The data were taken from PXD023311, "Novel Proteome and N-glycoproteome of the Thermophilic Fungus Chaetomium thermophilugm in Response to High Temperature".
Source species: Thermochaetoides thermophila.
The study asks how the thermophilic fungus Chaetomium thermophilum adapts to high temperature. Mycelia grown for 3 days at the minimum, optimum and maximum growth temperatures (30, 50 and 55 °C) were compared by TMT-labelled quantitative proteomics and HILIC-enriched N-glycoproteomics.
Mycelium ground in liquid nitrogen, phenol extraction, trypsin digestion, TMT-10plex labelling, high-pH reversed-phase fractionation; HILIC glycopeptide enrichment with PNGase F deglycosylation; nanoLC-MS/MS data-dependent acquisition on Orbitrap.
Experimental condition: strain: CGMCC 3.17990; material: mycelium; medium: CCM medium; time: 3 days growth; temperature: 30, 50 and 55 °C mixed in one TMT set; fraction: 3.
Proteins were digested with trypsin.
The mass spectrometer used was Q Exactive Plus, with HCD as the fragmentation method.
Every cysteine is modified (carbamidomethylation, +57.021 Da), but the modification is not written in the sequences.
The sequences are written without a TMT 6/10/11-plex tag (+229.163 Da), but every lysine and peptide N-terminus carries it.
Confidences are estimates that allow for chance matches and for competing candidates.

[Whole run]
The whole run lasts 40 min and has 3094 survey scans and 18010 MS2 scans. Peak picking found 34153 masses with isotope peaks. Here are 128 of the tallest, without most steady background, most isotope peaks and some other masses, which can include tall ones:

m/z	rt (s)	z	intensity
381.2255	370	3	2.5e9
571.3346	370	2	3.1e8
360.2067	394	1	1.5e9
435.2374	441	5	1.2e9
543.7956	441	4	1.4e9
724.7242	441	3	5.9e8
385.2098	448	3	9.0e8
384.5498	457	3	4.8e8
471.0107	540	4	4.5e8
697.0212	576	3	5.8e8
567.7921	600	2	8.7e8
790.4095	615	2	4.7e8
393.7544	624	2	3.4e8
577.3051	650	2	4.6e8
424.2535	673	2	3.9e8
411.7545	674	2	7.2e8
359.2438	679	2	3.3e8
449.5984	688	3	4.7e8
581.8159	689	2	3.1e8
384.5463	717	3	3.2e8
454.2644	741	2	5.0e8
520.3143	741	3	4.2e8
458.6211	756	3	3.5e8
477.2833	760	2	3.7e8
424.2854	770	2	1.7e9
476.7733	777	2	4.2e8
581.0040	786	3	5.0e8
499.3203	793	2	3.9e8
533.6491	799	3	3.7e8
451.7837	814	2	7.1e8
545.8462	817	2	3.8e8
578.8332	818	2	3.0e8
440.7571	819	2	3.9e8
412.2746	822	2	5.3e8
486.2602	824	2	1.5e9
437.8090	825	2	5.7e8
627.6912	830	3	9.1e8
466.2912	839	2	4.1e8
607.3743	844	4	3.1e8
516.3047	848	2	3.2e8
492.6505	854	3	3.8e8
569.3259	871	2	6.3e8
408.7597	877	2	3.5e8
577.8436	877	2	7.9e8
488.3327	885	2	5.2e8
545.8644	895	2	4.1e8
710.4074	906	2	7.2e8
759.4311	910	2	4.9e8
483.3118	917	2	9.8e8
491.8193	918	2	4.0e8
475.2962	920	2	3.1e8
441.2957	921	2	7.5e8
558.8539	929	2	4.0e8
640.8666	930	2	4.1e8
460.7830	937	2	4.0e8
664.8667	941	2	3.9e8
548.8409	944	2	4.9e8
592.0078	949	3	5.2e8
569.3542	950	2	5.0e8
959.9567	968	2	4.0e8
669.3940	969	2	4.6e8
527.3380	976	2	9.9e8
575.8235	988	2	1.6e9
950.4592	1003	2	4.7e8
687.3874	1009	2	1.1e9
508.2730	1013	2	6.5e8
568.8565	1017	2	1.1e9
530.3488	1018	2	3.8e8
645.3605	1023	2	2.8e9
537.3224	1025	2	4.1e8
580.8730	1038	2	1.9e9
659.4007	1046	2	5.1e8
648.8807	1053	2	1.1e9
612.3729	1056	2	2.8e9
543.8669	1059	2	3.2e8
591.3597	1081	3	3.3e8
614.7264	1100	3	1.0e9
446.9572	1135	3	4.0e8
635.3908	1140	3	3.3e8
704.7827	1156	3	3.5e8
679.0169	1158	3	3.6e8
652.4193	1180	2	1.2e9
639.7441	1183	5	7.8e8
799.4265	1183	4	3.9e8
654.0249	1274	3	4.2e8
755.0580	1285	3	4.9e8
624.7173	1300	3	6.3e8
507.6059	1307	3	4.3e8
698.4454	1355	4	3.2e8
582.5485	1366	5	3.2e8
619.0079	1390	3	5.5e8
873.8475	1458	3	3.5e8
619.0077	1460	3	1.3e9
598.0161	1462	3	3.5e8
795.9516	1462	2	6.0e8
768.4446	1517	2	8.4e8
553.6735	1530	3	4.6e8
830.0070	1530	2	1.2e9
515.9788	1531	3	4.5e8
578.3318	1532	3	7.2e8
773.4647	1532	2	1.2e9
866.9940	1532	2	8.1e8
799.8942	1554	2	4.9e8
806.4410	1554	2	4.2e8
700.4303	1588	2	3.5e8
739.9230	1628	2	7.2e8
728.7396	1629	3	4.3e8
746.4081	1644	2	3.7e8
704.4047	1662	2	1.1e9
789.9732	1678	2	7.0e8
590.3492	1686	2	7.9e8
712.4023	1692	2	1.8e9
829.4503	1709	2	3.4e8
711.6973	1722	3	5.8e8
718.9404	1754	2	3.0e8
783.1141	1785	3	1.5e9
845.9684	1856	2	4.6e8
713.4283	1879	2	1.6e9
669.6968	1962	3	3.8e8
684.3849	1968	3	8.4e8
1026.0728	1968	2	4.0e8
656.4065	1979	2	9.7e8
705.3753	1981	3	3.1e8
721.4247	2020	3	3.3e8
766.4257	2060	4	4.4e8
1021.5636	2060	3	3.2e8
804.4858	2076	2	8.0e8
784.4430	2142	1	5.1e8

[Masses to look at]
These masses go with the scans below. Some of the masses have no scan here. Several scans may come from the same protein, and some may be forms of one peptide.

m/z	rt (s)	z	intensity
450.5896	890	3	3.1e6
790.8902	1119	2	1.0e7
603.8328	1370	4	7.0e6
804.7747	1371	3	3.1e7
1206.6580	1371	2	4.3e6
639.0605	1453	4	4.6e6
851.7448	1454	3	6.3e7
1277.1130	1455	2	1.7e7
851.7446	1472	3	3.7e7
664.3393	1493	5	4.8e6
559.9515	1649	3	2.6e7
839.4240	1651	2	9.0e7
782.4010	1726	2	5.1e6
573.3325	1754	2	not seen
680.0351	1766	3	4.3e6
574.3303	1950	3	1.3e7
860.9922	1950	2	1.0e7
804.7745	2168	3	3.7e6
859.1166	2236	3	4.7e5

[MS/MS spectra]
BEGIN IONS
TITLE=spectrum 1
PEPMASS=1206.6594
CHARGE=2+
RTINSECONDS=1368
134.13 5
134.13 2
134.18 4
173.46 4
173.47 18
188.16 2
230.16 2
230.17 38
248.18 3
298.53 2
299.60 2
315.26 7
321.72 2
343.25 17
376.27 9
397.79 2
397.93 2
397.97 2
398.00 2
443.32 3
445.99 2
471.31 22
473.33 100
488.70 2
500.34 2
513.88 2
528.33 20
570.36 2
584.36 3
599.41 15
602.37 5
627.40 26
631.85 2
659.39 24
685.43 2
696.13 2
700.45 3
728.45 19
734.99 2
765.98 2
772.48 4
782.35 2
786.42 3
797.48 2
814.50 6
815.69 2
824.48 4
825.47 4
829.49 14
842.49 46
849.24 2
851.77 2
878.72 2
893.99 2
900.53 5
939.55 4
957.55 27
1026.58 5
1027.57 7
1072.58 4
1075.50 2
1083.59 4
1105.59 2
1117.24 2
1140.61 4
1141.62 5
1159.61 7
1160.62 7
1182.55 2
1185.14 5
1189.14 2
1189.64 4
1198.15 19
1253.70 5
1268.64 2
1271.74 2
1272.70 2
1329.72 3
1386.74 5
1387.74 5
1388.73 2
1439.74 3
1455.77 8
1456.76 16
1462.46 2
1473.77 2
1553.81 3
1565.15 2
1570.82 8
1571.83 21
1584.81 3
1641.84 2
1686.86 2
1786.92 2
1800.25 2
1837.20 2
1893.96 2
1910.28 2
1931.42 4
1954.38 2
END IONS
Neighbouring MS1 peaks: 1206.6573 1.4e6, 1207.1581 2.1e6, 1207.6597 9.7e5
Assignments:
376.27: y1+
473.33: y2+
602.37: y3+
659.39: y4+
772.48: y5+
829.49: y6+
900.53: y7+
957.55: y8+
1072.58: y9+
1159.61: y10+
1272.70: y11+
1329.72: y12+
1386.74: y13+
1473.77: y14+
1570.82: y15+
343.25: b1+
471.31: b2+
528.33: b3+
627.40: b4+
728.45: b5+
842.49: b6+
939.55: b7+
1026.58: b8+
1083.59: b9+
1140.61: b10+
1253.70: b11+
1455.77: b13+
584.36: y3-H2O+
1553.81: y15-NH3+
824.48: b6-H2O+
825.47: b6-NH3+
315.26: a1+
443.32: a2+
500.34: a3+
599.41: a4+
700.45: a5+
814.50: a6+
1198.15: precursor-NH3++
230.17: cleaved tag
1141.62: b10+ 13C
1160.62: y10+ 13C
1387.74: y13+ 13C
Top hit: LQGVTNPSGGLSDGAGLGEPK
Reliability: confident, 99%
Protein: Glucoamylase (CTHT_0002240, G0RZA2, Chaetomium thermophilum)

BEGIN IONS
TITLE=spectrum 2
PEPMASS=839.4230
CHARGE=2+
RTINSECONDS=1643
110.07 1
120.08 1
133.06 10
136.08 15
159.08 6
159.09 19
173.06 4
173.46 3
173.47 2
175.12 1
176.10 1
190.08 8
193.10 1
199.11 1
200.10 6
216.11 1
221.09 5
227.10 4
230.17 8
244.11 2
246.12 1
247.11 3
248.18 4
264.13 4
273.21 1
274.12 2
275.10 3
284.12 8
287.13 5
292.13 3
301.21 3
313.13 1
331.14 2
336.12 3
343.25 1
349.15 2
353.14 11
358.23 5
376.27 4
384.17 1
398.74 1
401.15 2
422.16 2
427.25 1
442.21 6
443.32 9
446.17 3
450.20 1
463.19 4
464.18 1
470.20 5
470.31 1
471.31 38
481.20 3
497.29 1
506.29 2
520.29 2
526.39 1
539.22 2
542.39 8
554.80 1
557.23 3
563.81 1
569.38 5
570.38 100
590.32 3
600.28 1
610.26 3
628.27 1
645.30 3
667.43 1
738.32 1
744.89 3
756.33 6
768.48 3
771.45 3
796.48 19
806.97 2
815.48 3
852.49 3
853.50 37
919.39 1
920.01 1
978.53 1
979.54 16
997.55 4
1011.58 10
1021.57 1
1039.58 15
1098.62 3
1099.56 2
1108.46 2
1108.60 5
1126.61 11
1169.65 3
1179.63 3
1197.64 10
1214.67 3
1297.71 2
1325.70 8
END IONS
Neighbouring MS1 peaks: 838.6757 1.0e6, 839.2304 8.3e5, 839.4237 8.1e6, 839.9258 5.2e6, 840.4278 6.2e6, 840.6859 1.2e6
Assignments:
133.06: y1+
190.08: y2+
353.14: y3+
481.20: y4+
1108.46: y10+
301.21: b1+
358.23: b2+
471.31: b3+
570.38: b4+
667.43: b5+
796.48: b6+
853.50: b7+
1039.58: b8+
1126.61: b9+
1197.64: b10+
1325.70: b11+
173.06: y2-NH3+
336.12: y3-NH3+
463.19: y4-H2O+
464.18: y4-NH3+
1021.57: b8-H2O+
1108.60: b9-H2O+
1179.63: b10-H2O+
273.21: a1+
443.32: a3+
542.39: a4+
768.48: a6+
1011.58: a8+
1098.62: a9+
1169.65: a10+
1297.71: a11+
159.08: internal SA
193.10: internal YG-CO
199.11: internal PE-CO
200.10: internal AQ
216.11: internal GW-CO
221.09: internal YG
227.10: internal PE
244.11: internal GW
246.12: internal WS-CO
264.13: internal QY-CO
274.12: internal WS
284.12: internal PEG
287.13: internal SAQ
292.13: internal QY
313.13: internal GWS-H2O
331.14: internal GWS
349.15: internal QYG
450.20: internal SAQY
470.20: internal PEGW
557.23: internal PEGWS
628.27: internal PEGWSA
136.08: Imm-Y
159.09: Imm-W
230.17: cleaved tag
Top hit: AGIVPEGWSAQYGN
Reliability: confident, 99%
Protein: Glucoamylase (CTHT_0002240, G0RZA2, Chaetomium thermophilum)

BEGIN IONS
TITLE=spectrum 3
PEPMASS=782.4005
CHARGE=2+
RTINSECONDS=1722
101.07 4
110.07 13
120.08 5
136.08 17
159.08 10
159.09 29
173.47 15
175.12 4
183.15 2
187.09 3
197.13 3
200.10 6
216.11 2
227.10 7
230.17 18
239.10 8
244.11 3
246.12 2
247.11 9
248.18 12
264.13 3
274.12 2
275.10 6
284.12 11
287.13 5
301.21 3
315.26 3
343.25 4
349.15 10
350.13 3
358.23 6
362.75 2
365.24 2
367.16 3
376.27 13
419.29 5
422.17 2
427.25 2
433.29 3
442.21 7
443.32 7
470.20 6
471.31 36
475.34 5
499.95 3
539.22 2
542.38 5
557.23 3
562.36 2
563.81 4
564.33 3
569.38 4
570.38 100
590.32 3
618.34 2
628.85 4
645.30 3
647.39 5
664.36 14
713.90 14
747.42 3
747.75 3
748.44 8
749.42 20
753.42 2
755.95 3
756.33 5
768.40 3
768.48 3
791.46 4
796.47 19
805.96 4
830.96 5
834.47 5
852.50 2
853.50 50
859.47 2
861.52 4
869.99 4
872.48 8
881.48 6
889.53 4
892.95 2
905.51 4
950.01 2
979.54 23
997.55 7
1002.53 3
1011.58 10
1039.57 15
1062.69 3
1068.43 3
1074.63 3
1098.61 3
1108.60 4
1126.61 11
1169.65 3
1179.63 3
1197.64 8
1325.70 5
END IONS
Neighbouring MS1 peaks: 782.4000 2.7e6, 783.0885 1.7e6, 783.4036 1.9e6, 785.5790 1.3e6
Against scan 2, this peptide measures about 114.05 Da lighter. Shared peaks include scan 2's b3+, b4+, b6+, b7+, b8+, b9+, b10+ and b11+. Moved by the same mass: scan 2's y3+ to 239.10 (y2+ here), y4+ to 367.16 (y3+ here).
Assignments:
239.10: y2+
367.16: y3+
301.21: b1+
358.23: b2+
471.31: b3+
570.38: b4+
796.47: b6+
853.50: b7+
1039.57: b8+
1126.61: b9+
1197.64: b10+
1325.70: b11+
349.15: y3-H2O+
350.13: y3-NH3+
1108.60: b9-H2O+
1179.63: b10-H2O+
443.32: a3+
542.38: a4+
768.48: a6+
1011.58: a8+
1098.61: a9+
1169.65: a10+
159.08: internal SA
197.13: internal VP
200.10: internal AQ
216.11: internal GW-CO
227.10: internal PE
244.11: internal GW
246.12: internal WS-CO
274.12: internal WS
284.12: internal PEG
287.13: internal SAQ
470.20: internal PEGW
557.23: internal PEGWS
101.07: Imm-Q
136.08: Imm-Y
159.09: Imm-W
230.17: cleaved tag
Top hit: AGIVPEGWSAQYG
Reliability: confident, 99%
Protein: Glucoamylase (CTHT_0002240, G0RZA2, Chaetomium thermophilum)

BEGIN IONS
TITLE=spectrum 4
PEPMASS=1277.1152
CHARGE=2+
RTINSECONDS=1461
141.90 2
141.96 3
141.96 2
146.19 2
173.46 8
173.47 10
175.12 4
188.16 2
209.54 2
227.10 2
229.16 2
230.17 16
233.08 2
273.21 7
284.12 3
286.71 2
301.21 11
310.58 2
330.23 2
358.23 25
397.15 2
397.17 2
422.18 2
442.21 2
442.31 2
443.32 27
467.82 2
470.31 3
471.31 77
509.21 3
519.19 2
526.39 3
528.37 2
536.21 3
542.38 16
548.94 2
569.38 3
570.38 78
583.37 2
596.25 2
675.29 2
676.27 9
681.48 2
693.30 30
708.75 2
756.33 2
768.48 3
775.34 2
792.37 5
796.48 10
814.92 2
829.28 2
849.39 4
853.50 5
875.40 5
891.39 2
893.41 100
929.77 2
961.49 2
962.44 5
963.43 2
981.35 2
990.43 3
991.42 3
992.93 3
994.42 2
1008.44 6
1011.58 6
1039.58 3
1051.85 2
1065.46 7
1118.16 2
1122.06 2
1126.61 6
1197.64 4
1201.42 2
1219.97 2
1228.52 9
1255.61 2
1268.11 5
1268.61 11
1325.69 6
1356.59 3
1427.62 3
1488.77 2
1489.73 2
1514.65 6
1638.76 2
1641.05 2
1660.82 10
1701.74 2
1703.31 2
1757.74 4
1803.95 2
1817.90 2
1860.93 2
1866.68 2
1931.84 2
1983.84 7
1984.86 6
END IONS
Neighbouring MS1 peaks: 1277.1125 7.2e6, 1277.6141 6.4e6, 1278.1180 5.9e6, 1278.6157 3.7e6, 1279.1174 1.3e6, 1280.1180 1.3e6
Compared with scan 2, the neutral mass is about 875.38 Da heavier. Recurring here: scan 2's b3+, b4+, b6+, b7+, b8+, b9+, b10+ and b11+. Moved by the same mass: that scan's y1+ to 1008.44 (y9+ here), y2+ to 1065.46 (y10+ here), y3+ to 1228.52 (y11+ here), y4+ to 1356.59 (y12+ here), y10+ to 1983.84 (y18+ here).
Assignments:
175.12: y1+
422.18: y3+
509.21: y4+
596.25: y5+
693.30: y6+
792.37: y7+
893.41: y8+
1008.44: y9+
1065.46: y10+
1228.52: y11+
1356.59: y12+
1427.62: y13+
1514.65: y14+
1757.74: y16+
1983.84: y18+
301.21: b1+
358.23: b2+
471.31: b3+
570.38: b4+
796.48: b6+
853.50: b7+
1039.58: b8+
1126.61: b9+
1197.64: b10+
1325.69: b11+
1488.77: b12+
1660.82: b14+
1860.93: b16+
675.29: y6-H2O+
676.27: y6-NH3+
775.34: y7-NH3+
875.40: y8-H2O+
990.43: y9-H2O+
991.42: y9-NH3+
273.21: a1+
330.23: a2+
443.32: a3+
542.38: a4+
768.48: a6+
1011.58: a8+
1268.11: precursor-H2O++
1268.61: precursor-NH3++
227.10: internal PE
284.12: internal PEG
519.19: internal PSSCS
230.17: cleaved tag
Top hit: AGIVPEGWSAQYGN[+0.9840]TVPSSCSR
Reliability: confident, 99%
Protein: Glucoamylase (CTHT_0002240, G0RZA2, Chaetomium thermophilum)

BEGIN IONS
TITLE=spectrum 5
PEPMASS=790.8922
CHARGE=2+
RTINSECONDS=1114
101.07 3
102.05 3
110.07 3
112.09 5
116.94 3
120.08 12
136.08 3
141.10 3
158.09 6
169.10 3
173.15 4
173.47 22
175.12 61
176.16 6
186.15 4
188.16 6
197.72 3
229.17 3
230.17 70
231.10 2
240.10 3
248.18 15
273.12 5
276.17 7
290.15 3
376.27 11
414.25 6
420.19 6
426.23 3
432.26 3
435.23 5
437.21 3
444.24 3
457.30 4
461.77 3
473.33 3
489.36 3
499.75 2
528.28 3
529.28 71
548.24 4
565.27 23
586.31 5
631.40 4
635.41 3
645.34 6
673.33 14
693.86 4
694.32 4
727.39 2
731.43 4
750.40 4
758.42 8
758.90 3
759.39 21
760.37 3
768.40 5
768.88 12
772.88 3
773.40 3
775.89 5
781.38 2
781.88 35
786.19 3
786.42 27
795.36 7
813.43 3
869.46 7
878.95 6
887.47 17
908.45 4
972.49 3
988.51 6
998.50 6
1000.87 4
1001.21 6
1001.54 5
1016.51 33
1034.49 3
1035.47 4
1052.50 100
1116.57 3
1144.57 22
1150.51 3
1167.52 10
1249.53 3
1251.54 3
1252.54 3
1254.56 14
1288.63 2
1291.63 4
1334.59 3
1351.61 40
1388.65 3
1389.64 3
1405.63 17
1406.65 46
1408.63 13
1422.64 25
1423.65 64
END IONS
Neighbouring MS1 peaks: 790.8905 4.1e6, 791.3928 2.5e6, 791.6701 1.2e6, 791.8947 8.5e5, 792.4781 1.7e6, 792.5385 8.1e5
Assignments:
175.12: y1+
290.15: y2+
437.21: y3+
565.27: y4+
694.32: y5+
795.36: y6+
908.45: y7+
1052.50: y9+
1167.52: y10+
1254.56: y11+
414.25: b2+
529.28: b3+
586.31: b4+
673.33: b5+
786.42: b6+
887.47: b7+
1016.51: b8+
1144.57: b9+
1291.63: b10+
158.09: y1-NH3+
273.12: y2-NH3+
420.19: y3-NH3+
548.24: y4-NH3+
1034.49: y9-H2O+
1035.47: y9-NH3+
869.46: b7-H2O+
998.50: b8-H2O+
1388.65: b11-H2O+
1389.64: b11-NH3+
645.34: a5+
758.42: a6+
988.51: a8+
1116.57: a9+
781.88: precursor-H2O++
231.10: internal TE
101.07: Imm-Q
102.05: Imm-E
112.09: Imm-R-NH3
120.08: Imm-F
230.17: cleaved tag
Top hit: PSDGSLTEQFDR
Reliability: confident, 99%
Protein: Glucoamylase (CTHT_0002240, G0RZA2, Chaetomium thermophilum)

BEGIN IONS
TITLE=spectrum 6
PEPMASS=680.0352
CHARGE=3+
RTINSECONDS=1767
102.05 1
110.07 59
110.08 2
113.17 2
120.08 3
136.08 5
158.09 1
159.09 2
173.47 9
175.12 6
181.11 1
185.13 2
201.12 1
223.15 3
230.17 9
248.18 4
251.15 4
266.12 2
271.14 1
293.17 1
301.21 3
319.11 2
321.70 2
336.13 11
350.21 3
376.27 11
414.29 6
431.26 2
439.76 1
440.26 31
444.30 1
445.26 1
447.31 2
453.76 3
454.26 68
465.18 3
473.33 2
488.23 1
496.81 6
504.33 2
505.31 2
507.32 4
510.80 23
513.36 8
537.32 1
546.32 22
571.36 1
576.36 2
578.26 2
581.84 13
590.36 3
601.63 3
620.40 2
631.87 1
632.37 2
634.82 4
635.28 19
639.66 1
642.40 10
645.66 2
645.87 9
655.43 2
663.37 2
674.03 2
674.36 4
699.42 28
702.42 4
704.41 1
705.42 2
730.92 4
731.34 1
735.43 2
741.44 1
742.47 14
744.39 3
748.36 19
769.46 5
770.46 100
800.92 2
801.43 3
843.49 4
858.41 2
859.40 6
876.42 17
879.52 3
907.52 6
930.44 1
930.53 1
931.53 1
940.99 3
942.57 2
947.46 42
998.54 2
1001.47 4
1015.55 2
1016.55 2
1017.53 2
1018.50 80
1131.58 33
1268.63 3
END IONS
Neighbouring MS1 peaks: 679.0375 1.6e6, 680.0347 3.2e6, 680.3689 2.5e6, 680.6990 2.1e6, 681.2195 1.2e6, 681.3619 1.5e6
Assignments: nothing assigned
Top hit: none found

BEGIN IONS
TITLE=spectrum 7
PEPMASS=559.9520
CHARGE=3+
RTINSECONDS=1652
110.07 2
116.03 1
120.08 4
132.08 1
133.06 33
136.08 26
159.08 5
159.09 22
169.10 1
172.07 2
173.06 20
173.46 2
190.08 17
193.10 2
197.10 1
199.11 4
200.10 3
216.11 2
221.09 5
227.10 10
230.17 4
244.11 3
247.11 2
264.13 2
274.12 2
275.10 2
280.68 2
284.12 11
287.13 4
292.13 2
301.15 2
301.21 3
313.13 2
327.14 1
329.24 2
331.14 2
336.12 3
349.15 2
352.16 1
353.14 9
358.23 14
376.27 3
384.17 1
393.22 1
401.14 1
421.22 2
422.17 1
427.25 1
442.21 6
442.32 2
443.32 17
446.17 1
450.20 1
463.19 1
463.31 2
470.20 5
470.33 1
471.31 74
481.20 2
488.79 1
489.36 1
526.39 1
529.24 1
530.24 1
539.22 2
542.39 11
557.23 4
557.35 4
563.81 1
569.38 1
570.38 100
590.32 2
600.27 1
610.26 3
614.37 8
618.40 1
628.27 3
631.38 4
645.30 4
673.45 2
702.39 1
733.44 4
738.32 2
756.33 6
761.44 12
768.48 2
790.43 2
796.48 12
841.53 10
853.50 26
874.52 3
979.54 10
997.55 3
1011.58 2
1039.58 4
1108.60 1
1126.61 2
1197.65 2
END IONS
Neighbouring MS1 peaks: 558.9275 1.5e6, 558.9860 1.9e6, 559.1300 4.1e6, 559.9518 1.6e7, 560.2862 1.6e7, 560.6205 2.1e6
The same neutral mass as scan 2, at another charge and at about the same time. Recurring here: that scan's b7+, b8+, b9+, b10+, y1+, y2+, y3+ and y4+.
Assignments:
133.06: y1+
190.08: y2+
353.14: y3+
481.20: y4+
301.21: b1+
358.23: b2+
471.31: b3+
570.38: b4+
796.48: b6+
853.50: b7+
1039.58: b8+
1126.61: b9+
1197.65: b10+
116.03: y1-NH3+
172.07: y2-H2O+
173.06: y2-NH3+
336.12: y3-NH3+
463.19: y4-H2O+
1108.60: b9-H2O+
443.32: a3+
542.39: a4+
768.48: a6+
1011.58: a8+
159.08: internal SA
193.10: internal YG-CO
199.11: internal PE-CO
200.10: internal AQ
216.11: internal GW-CO
221.09: internal YG
227.10: internal PE
244.11: internal GW
264.13: internal QY-CO
274.12: internal WS
284.12: internal PEG
287.13: internal SAQ
292.13: internal QY
313.13: internal GWS-H2O
331.14: internal GWS
349.15: internal QYG
450.20: internal SAQY
470.20: internal PEGW
557.23: internal PEGWS
628.27: internal PEGWSA
136.08: Imm-Y
159.09: Imm-W
230.17: cleaved tag
Top hit: AGIVPEGWSAQYGN
Reliability: confident, 99%
Protein: Glucoamylase (CTHT_0002240, G0RZA2, Chaetomium thermophilum)

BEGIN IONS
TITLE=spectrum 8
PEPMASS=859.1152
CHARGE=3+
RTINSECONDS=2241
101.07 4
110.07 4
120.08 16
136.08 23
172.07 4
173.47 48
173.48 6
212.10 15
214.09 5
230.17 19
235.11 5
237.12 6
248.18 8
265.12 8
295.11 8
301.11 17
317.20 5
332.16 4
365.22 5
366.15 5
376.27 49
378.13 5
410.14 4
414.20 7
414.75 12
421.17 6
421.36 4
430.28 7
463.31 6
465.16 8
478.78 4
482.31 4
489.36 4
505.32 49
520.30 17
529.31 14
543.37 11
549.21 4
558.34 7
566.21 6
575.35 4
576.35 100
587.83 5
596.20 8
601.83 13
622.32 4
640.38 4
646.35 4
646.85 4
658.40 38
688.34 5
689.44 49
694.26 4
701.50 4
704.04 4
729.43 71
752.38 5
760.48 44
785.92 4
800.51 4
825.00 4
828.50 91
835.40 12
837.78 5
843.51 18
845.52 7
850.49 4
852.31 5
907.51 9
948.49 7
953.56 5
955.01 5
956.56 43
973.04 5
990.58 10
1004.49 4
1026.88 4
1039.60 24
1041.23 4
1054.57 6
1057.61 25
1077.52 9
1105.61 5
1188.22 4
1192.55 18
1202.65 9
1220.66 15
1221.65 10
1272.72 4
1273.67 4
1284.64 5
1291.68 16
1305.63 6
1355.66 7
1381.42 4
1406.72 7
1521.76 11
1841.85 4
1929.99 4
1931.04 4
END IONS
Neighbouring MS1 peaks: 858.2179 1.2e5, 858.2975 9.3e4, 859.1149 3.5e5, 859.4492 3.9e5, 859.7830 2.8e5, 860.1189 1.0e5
Assignments:
376.27: y1+
505.32: y2+
576.35: y3+
689.44: y4+
760.48: y5+
907.51: y6+
1054.57: y7+
1284.64: y9+
1355.66: y10+
317.20: b1+
430.28: b2+
543.37: b3+
658.40: b4+
729.43: b5+
828.50: b6+
956.56: b7+
1057.61: b8+
1220.66: b9+
1406.72: b11+
1521.76: b12+
558.34: y3-H2O+
843.51: y6-CH4SO+
990.58: y7-CH4SO+
1105.61: y8-CH4SO+
640.38: b4-H2O+
1039.60: b8-H2O+
800.51: a6+
235.11: internal YA
237.12: internal TY-CO
265.12: internal TY
295.11: internal FM[+15.9949]
332.16: internal M[+15.9949]AI
366.15: internal FM[+15.9949]A
378.13: internal DDF
410.14: internal DFM[+15.9949]
414.20: internal DAVQ
465.16: internal YADD
101.07: Imm-Q
120.08: Imm-F
136.08: Imm-Y
230.17: cleaved tag
Top hit: SIIDAVQTYADDFM[+15.9949]AIAEK
Reliability: confident, 99%
Protein: Glucoamylase (CTHT_0002240, G0RZA2, Chaetomium thermophilum)

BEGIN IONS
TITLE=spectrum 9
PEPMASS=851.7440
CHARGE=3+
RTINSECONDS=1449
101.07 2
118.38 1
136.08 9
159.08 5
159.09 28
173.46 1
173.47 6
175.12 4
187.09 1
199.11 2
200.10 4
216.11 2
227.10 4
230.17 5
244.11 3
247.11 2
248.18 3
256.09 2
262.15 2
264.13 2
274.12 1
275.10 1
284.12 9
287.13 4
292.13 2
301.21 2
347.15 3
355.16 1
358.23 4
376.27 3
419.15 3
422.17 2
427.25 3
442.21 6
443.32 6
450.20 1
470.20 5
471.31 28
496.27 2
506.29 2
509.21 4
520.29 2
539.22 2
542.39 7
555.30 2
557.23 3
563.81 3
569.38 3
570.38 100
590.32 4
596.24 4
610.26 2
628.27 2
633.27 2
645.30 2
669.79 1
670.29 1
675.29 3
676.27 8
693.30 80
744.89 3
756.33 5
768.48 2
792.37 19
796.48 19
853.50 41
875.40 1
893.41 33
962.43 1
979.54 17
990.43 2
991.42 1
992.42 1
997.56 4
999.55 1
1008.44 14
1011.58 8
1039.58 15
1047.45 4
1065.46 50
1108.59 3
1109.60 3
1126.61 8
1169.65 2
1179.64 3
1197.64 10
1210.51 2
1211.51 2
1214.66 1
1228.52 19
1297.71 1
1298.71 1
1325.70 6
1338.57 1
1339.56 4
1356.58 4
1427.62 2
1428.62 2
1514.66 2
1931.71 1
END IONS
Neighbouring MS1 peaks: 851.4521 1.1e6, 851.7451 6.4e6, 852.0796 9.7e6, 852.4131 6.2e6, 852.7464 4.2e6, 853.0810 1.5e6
Same neutral mass as scan 4, in a different charge state and at about the same time. The peaks in common include scan 4's y7+, y8+, y9+, y10+, y11+, y12+, y13+ and y14+.
Assignments:
175.12: y1+
262.15: y2+
509.21: y4+
596.24: y5+
693.30: y6+
347.15: y6++
792.37: y7+
893.41: y8+
1008.44: y9+
1065.46: y10+
1228.52: y11+
1356.58: y12+
1427.62: y13+
1514.66: y14+
992.42: y18++
301.21: b1+
358.23: b2+
471.31: b3+
570.38: b4+
796.48: b6+
853.50: b7+
1039.58: b8+
1126.61: b9+
1197.64: b10+
1325.70: b11+
675.29: y6-H2O+
676.27: y6-NH3+
875.40: y8-H2O+
990.43: y9-H2O+
991.42: y9-NH3+
1047.45: y10-H2O+
1210.51: y11-H2O+
1338.57: y12-H2O+
1339.56: y12-NH3+
669.79: y12-H2O++
1108.59: b9-H2O+
1179.64: b10-H2O+
443.32: a3+
542.39: a4+
768.48: a6+
1011.58: a8+
1169.65: a10+
1297.71: a11+
159.08: internal SA
199.11: internal PE-CO
200.10: internal AQ
216.11: internal GW-CO
227.10: internal PE
244.11: internal GW
264.13: internal QY-CO
274.12: internal WS
284.12: internal PEG
287.13: internal SAQ
292.13: internal QY
450.20: internal SAQY
470.20: internal PEGW
557.23: internal PEGWS
628.27: internal PEGWSA
101.07: Imm-Q
136.08: Imm-Y
159.09: Imm-W
230.17: cleaved tag
670.29: y12-H2O++ 13C
1109.60: b9-H2O+ 13C
1211.51: y11-H2O+ 13C
1298.71: a11+ 13C
1428.62: y13+ 13C
Top hit: AGIVPEGWSAQYGN[+0.9840]TVPSSCSR
Reliability: confident, 99%
Protein: Glucoamylase (CTHT_0002240, G0RZA2, Chaetomium thermophilum)

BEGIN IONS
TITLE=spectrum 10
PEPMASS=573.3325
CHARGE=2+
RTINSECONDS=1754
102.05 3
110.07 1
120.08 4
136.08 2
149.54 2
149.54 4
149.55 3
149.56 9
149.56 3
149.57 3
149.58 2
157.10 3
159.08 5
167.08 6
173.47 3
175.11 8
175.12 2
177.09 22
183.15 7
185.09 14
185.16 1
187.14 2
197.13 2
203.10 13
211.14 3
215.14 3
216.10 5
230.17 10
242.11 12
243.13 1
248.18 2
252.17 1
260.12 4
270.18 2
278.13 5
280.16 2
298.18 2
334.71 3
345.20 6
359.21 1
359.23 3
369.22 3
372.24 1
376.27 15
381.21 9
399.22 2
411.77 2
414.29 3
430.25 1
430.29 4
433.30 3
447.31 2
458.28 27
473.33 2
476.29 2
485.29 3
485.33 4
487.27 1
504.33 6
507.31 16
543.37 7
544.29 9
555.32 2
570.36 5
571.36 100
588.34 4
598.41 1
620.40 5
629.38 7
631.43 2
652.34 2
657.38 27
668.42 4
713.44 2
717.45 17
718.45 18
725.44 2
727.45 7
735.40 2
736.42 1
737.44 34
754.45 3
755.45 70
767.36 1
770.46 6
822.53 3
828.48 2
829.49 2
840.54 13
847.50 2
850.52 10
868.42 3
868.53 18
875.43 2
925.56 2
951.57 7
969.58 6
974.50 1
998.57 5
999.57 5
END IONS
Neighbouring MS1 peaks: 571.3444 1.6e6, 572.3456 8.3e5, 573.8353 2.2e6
Assignments:
177.09: y2+
278.13: y3+
345.20: b1+
458.28: b2+
571.36: b3+
668.42: b4+
755.45: b5+
868.53: b6+
969.58: b7+
159.08: y2-H2O+
260.12: y3-H2O+
737.44: b5-H2O+
850.52: b6-H2O+
951.57: b7-H2O+
430.29: a2+
543.37: a3+
727.45: a5+
840.54: a6+
157.10: internal PS-CO
167.08: internal PS-H2O
175.11: internal TT-CO
183.15: internal LP-CO
185.09: internal PS
187.14: internal IT-CO
197.13: internal IT-H2O
203.10: internal TT
211.14: internal LP
215.14: internal IT
280.16: internal LPS-H2O
298.18: internal LPS
399.22: internal PSIT
230.17: cleaved tag
Top hit: DLLPSITTG
Reliability: confident, 99%
Protein: Glucoamylase (CTHT_0002240, G0RZA2, Chaetomium thermophilum)

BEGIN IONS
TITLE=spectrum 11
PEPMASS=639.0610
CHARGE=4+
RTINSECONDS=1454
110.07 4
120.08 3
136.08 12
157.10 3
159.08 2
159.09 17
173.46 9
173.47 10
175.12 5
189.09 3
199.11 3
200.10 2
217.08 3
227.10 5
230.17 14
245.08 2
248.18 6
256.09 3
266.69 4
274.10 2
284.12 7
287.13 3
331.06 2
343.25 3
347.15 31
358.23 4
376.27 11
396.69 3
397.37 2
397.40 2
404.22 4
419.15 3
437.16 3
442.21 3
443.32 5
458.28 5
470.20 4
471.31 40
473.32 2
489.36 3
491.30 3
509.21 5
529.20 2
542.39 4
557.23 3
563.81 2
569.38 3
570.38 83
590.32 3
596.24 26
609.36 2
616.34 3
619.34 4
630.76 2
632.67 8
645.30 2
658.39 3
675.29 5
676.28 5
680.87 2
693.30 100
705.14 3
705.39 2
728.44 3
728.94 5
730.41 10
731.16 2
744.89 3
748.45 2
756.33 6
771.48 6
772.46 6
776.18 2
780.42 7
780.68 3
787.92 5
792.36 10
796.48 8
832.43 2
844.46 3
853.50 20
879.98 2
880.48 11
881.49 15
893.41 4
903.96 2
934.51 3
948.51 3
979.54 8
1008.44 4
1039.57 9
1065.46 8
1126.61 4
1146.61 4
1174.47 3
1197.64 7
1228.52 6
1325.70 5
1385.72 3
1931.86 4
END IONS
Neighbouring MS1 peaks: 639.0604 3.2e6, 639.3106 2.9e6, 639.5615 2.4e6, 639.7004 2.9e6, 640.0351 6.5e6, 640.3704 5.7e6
The same neutral mass as scan 4, at another charge and at about the same time. Shared peaks include scan 4's y4+, y5+, y6+, y7+, y8+, y9+, y10+ and y11+.
Assignments:
175.12: y1+
509.21: y4+
596.24: y5+
693.30: y6+
347.15: y6++
792.36: y7+
396.69: y7++
893.41: y8+
1008.44: y9+
1065.46: y10+
1228.52: y11+
358.23: b2+
471.31: b3+
570.38: b4+
796.48: b6+
853.50: b7+
1039.57: b8+
1126.61: b9+
1197.64: b10+
1325.70: b11+
675.29: y6-H2O+
443.32: a3+
542.39: a4+
159.08: internal SA
189.09: internal N[+0.9840]T-CO
199.11: internal PE-CO
200.10: internal AQ
217.08: internal N[+0.9840]T
227.10: internal PE
256.09: internal GN[+0.9840]T-H2O
274.10: internal GN[+0.9840]T
284.12: internal PEG
287.13: internal SAQ
437.16: internal YGN[+0.9840]T
470.20: internal PEGW
557.23: internal PEGWS
136.08: Imm-Y
159.09: Imm-W
230.17: cleaved tag
Top hit: AGIVPEGWSAQYGN[+0.9840]TVPSSCSR
Reliability: confident, 99%
Protein: Glucoamylase (CTHT_0002240, G0RZA2, Chaetomium thermophilum)

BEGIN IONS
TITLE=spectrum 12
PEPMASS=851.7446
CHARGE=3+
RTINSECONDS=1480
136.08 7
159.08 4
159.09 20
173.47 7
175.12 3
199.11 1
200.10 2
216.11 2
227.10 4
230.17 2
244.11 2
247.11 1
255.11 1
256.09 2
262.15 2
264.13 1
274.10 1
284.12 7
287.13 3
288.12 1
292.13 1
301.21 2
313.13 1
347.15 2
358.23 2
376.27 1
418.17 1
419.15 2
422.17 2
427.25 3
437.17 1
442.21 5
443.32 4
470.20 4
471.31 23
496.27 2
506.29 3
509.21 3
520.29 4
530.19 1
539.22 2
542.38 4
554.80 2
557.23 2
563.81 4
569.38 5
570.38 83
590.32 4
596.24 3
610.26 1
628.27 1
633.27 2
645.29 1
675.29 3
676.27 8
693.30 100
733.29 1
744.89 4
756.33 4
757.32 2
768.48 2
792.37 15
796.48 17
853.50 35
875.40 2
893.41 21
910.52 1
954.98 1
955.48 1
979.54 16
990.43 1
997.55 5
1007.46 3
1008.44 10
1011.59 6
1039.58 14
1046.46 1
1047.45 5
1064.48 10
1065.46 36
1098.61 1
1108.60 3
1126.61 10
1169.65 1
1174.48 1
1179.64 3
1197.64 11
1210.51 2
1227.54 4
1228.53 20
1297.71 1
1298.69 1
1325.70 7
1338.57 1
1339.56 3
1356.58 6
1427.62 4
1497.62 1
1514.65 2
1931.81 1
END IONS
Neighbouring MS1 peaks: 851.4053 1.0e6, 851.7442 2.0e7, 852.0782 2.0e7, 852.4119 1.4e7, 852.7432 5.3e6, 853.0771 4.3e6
The same precursor as scan 9. Recurring here: scan 9's y7+, y8+, y9+, y10+, y11+, y12+, y13+ and y14+.
Assignments:
175.12: y1+
262.15: y2+
509.21: y4+
255.11: y4++
596.24: y5+
693.30: y6+
347.15: y6++
792.37: y7+
893.41: y8+
1008.44: y9+
1065.46: y10+
1228.53: y11+
1356.58: y12+
1427.62: y13+
1514.65: y14+
301.21: b1+
358.23: b2+
471.31: b3+
570.38: b4+
796.48: b6+
853.50: b7+
1039.58: b8+
1126.61: b9+
1197.64: b10+
1325.70: b11+
675.29: y6-H2O+
676.27: y6-NH3+
875.40: y8-H2O+
990.43: y9-H2O+
1047.45: y10-H2O+
1210.51: y11-H2O+
1338.57: y12-H2O+
1339.56: y12-NH3+
1497.62: y14-NH3+
1108.60: b9-H2O+
1179.64: b10-H2O+
443.32: a3+
542.38: a4+
768.48: a6+
1011.59: a8+
1098.61: a9+
1169.65: a10+
1297.71: a11+
159.08: internal SA
199.11: internal PE-CO
200.10: internal AQ
216.11: internal GW-CO
227.10: internal PE
244.11: internal GW
256.09: internal GN[+0.9840]T-H2O
264.13: internal QY-CO
274.10: internal GN[+0.9840]T
284.12: internal PEG
287.13: internal SAQ
292.13: internal QY
437.17: internal YGN[+0.9840]T
470.20: internal PEGW
557.23: internal PEGWS
628.27: internal PEGWSA
136.08: Imm-Y
159.09: Imm-W
230.17: cleaved tag
Top hit: AGIVPEGWSAQYGN[+0.9840]TVPSSCSR
Reliability: confident, 98%
Protein: Glucoamylase (CTHT_0002240, G0RZA2, Chaetomium thermophilum)

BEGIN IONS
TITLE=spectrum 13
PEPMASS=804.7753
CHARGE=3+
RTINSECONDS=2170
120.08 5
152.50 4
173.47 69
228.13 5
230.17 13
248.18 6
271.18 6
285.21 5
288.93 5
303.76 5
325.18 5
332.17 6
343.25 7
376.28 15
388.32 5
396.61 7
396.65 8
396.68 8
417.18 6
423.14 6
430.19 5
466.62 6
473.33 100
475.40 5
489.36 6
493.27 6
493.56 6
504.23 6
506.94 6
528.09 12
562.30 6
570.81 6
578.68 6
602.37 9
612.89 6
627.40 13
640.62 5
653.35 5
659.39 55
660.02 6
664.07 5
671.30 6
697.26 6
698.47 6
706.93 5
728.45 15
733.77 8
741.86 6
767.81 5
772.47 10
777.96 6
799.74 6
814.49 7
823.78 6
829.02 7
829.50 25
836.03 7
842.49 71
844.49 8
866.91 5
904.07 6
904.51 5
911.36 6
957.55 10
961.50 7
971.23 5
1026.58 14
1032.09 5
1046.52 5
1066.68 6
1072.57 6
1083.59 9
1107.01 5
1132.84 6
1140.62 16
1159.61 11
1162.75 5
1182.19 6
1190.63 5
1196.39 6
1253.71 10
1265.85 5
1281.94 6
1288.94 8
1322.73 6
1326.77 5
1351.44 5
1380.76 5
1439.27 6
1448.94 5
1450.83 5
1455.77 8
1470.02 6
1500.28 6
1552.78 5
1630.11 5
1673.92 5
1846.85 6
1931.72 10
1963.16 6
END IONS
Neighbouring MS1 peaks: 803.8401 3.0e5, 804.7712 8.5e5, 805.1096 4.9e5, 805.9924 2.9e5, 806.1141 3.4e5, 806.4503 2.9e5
The same neutral mass as scan 1, at another charge, but 13 min later. The peaks in common include that scan's y2+, y3+, y4+, y5+, y6+, y8+, y9+ and y10+.
Assignments:
376.28: y1+
473.33: y2+
602.37: y3+
659.39: y4+
772.47: y5+
829.50: y6+
957.55: y8+
1072.57: y9+
1159.61: y10+
343.25: b1+
627.40: b4+
728.45: b5+
842.49: b6+
1026.58: b8+
1083.59: b9+
1140.62: b10+
1253.71: b11+
1455.77: b13+
1322.73: b12-H2O+
228.13: internal GGL
230.17: cleaved tag
Top hit: LQGVTNPSGGLSDGAGLGEPK
Reliability: confident, 99%
Protein: Glucoamylase (CTHT_0002240, G0RZA2, Chaetomium thermophilum)

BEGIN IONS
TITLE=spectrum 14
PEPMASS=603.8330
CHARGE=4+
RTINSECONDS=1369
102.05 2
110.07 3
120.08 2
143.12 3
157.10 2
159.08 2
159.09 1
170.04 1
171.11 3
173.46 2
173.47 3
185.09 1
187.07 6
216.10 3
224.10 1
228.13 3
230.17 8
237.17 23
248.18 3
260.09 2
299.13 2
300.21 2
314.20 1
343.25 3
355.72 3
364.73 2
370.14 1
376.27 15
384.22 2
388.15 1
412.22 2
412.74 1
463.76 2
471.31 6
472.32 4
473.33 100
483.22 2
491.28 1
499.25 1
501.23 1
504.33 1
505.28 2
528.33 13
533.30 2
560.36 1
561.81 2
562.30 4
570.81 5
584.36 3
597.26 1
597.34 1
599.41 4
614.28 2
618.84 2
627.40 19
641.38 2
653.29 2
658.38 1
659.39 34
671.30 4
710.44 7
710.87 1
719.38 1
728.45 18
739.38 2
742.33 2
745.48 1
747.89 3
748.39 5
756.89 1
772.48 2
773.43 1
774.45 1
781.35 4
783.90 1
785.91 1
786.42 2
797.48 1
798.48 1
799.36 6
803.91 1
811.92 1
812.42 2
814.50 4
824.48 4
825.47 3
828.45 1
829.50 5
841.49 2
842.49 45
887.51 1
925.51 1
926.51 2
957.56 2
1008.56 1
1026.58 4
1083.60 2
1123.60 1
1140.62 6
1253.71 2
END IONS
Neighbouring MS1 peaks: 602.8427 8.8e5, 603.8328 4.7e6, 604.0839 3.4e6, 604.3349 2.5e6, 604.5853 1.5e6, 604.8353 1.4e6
Same neutral mass as scan 13, at another charge, but 13 min earlier. Shared peaks include scan 13's b10+, b11+, y1+, y2+, y4+, y5+, y6+ and y8+.
Assignments:
376.27: y1+
473.33: y2+
237.17: y2++
659.39: y4+
772.48: y5+
829.50: y6+
957.56: y8+
785.91: y15++
343.25: b1+
471.31: b2+
528.33: b3+
627.40: b4+
728.45: b5+
842.49: b6+
1026.58: b8+
1083.60: b9+
1140.62: b10+
1253.71: b11+
584.36: y3-H2O+
641.38: y4-H2O+
710.44: b5-H2O+
824.48: b6-H2O+
825.47: b6-NH3+
1008.56: b8-H2O+
1123.60: b10-NH3+
599.41: a4+
814.50: a6+
143.12: internal GL-CO
157.10: internal GV
159.08: internal GE-CO
171.11: internal GL
185.09: internal PS
187.07: internal GE
216.10: internal TN
228.13: internal GGL
260.09: internal SDG
299.13: internal NPS
412.22: internal VTNP
499.25: internal PSGGLS
102.05: Imm-E
230.17: cleaved tag
786.42: y15++ 13C
Top hit: LQGVTNPSGGLSDGAGLGEPK
Reliability: confident, 99%
Protein: Glucoamylase (CTHT_0002240, G0RZA2, Chaetomium thermophilum)

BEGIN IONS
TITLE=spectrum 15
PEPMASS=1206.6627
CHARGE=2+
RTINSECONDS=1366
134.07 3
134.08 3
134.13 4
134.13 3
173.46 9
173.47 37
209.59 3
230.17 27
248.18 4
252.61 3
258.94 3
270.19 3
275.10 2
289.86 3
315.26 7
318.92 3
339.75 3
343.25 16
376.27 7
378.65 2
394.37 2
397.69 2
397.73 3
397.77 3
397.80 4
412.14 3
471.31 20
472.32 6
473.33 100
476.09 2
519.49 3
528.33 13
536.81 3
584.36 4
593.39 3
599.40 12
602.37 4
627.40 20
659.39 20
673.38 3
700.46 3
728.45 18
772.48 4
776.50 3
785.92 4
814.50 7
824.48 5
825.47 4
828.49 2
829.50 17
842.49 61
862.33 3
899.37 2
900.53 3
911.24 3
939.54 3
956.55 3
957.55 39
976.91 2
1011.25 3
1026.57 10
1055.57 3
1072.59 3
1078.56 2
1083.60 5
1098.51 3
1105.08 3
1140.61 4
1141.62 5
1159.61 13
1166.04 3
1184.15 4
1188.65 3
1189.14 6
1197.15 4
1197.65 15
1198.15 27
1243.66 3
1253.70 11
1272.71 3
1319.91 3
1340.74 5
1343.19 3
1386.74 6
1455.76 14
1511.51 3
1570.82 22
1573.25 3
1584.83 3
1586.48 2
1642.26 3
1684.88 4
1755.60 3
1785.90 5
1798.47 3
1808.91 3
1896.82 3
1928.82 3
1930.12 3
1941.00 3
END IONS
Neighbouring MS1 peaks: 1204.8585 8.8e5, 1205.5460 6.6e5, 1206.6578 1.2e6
The same precursor as scan 1 and at about the same time. Shared peaks include that scan's y6+, y7+, y8+, y9+, y10+, y11+, y13+ and y15+.
Assignments:
376.27: y1+
473.33: y2+
602.37: y3+
659.39: y4+
772.48: y5+
829.50: y6+
900.53: y7+
957.55: y8+
1072.59: y9+
1159.61: y10+
1272.71: y11+
1386.74: y13+
1570.82: y15+
785.92: y15++
1684.88: y16+
1785.90: y17+
343.25: b1+
471.31: b2+
528.33: b3+
627.40: b4+
728.45: b5+
842.49: b6+
939.54: b7+
1026.57: b8+
1083.60: b9+
1140.61: b10+
1253.70: b11+
1340.74: b12+
1455.76: b13+
584.36: y3-H2O+
824.48: b6-H2O+
825.47: b6-NH3+
315.26: a1+
599.40: a4+
700.46: a5+
814.50: a6+
1197.65: precursor-H2O++
1198.15: precursor-NH3++
230.17: cleaved tag
Top hit: LQGVTNPSGGLSDGAGLGEPK
Reliability: confident, 99%
Protein: Glucoamylase (CTHT_0002240, G0RZA2, Chaetomium thermophilum)

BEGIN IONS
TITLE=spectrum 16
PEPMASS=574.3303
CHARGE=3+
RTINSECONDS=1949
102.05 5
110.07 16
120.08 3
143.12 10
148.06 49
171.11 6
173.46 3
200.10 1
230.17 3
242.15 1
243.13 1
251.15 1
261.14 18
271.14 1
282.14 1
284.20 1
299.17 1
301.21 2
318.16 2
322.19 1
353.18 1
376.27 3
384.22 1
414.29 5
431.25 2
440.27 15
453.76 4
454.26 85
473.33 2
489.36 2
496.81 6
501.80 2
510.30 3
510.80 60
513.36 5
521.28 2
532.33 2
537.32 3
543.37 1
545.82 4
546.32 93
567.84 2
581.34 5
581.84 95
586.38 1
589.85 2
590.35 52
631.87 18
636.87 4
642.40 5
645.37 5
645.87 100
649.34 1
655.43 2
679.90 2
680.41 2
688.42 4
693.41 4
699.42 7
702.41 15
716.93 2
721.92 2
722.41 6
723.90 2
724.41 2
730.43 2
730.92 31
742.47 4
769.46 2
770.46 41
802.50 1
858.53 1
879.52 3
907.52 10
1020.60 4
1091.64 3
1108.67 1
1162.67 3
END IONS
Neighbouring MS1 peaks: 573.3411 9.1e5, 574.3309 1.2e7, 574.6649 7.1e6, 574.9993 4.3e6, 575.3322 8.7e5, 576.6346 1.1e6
Assignments:
148.06: y1+
261.14: y2+
318.16: y3+
431.25: y4+
301.21: b1+
414.29: b2+
513.36: b3+
642.40: b4+
699.42: b5+
770.46: b6+
907.52: b7+
454.26: b7++
1020.60: b8+
510.80: b8++
1091.64: b9+
546.32: b9++
1162.67: b10+
581.84: b10++
645.87: b11++
702.41: b12++
730.92: b13++
243.13: y2-H2O+
501.80: b8-H2O++
537.32: b9-H2O++
636.87: b11-H2O++
693.41: b12-H2O++
721.92: b13-H2O++
722.41: b13-NH3++
742.47: a6+
879.52: a7+
143.12: internal LG-CO
171.11: internal LG
200.10: internal AQ
242.15: internal QL
251.15: internal HL
271.14: internal AAQ
284.20: internal LGL
299.17: internal QLG
322.19: internal AHL
384.22: internal LAAQ
102.05: Imm-E
110.07: Imm-H
230.17: cleaved tag
Top hit: ALVEGAHLAAQLGLE
Reliability: confident, 99%
Protein: Glucoamylase (CTHT_0002240, G0RZA2, Chaetomium thermophilum)

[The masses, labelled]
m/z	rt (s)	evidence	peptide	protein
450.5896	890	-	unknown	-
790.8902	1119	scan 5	PSDGSLTEQFDR	Glucoamylase (G0RZA2)
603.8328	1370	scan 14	LQGVTNPSGGLSDGAGLGEPK	Glucoamylase (G0RZA2)
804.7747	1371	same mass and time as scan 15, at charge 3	LQGVTNPSGGLSDGAGLGEPK	Glucoamylase (G0RZA2)
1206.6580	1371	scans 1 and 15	LQGVTNPSGGLSDGAGLGEPK	Glucoamylase (G0RZA2)
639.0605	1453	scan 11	AGIVPEGWSAQYGN[+0.9840]TVPSSCSR	Glucoamylase (G0RZA2)
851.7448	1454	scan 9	AGIVPEGWSAQYGN[+0.9840]TVPSSCSR	Glucoamylase (G0RZA2)
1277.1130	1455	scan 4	AGIVPEGWSAQYGN[+0.9840]TVPSSCSR	Glucoamylase (G0RZA2)
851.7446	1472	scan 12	AGIVPEGWSAQYGN[+0.9840]TVPSSCSR	Glucoamylase (G0RZA2)
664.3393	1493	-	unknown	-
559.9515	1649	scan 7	AGIVPEGWSAQYGN	Glucoamylase (G0RZA2)
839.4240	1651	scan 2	AGIVPEGWSAQYGN	Glucoamylase (G0RZA2)
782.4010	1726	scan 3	AGIVPEGWSAQYG	Glucoamylase (G0RZA2)
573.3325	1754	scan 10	DLLPSITTG	Glucoamylase (G0RZA2)
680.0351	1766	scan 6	unknown	-
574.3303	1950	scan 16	ALVEGAHLAAQLGLE	Glucoamylase (G0RZA2)
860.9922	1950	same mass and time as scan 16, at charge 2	ALVEGAHLAAQLGLE	Glucoamylase (G0RZA2)
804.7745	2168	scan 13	LQGVTNPSGGLSDGAGLGEPK	Glucoamylase (G0RZA2)
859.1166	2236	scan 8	SIIDAVQTYADDFM[+15.9949]AIAEK	Glucoamylase (G0RZA2)

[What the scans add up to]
- Scans 1, 2, 3, 4, 5, 7, 8, 9, 10, 11, 12, 13, 14, 15 and 16: 8 peptides of Glucoamylase (CTHT_0002240, G0RZA2, Chaetomium thermophilum). These scans cover residues 155-175, 262-276, 424-432, 443-461, 464-475 and 501-522 of its 667 residues.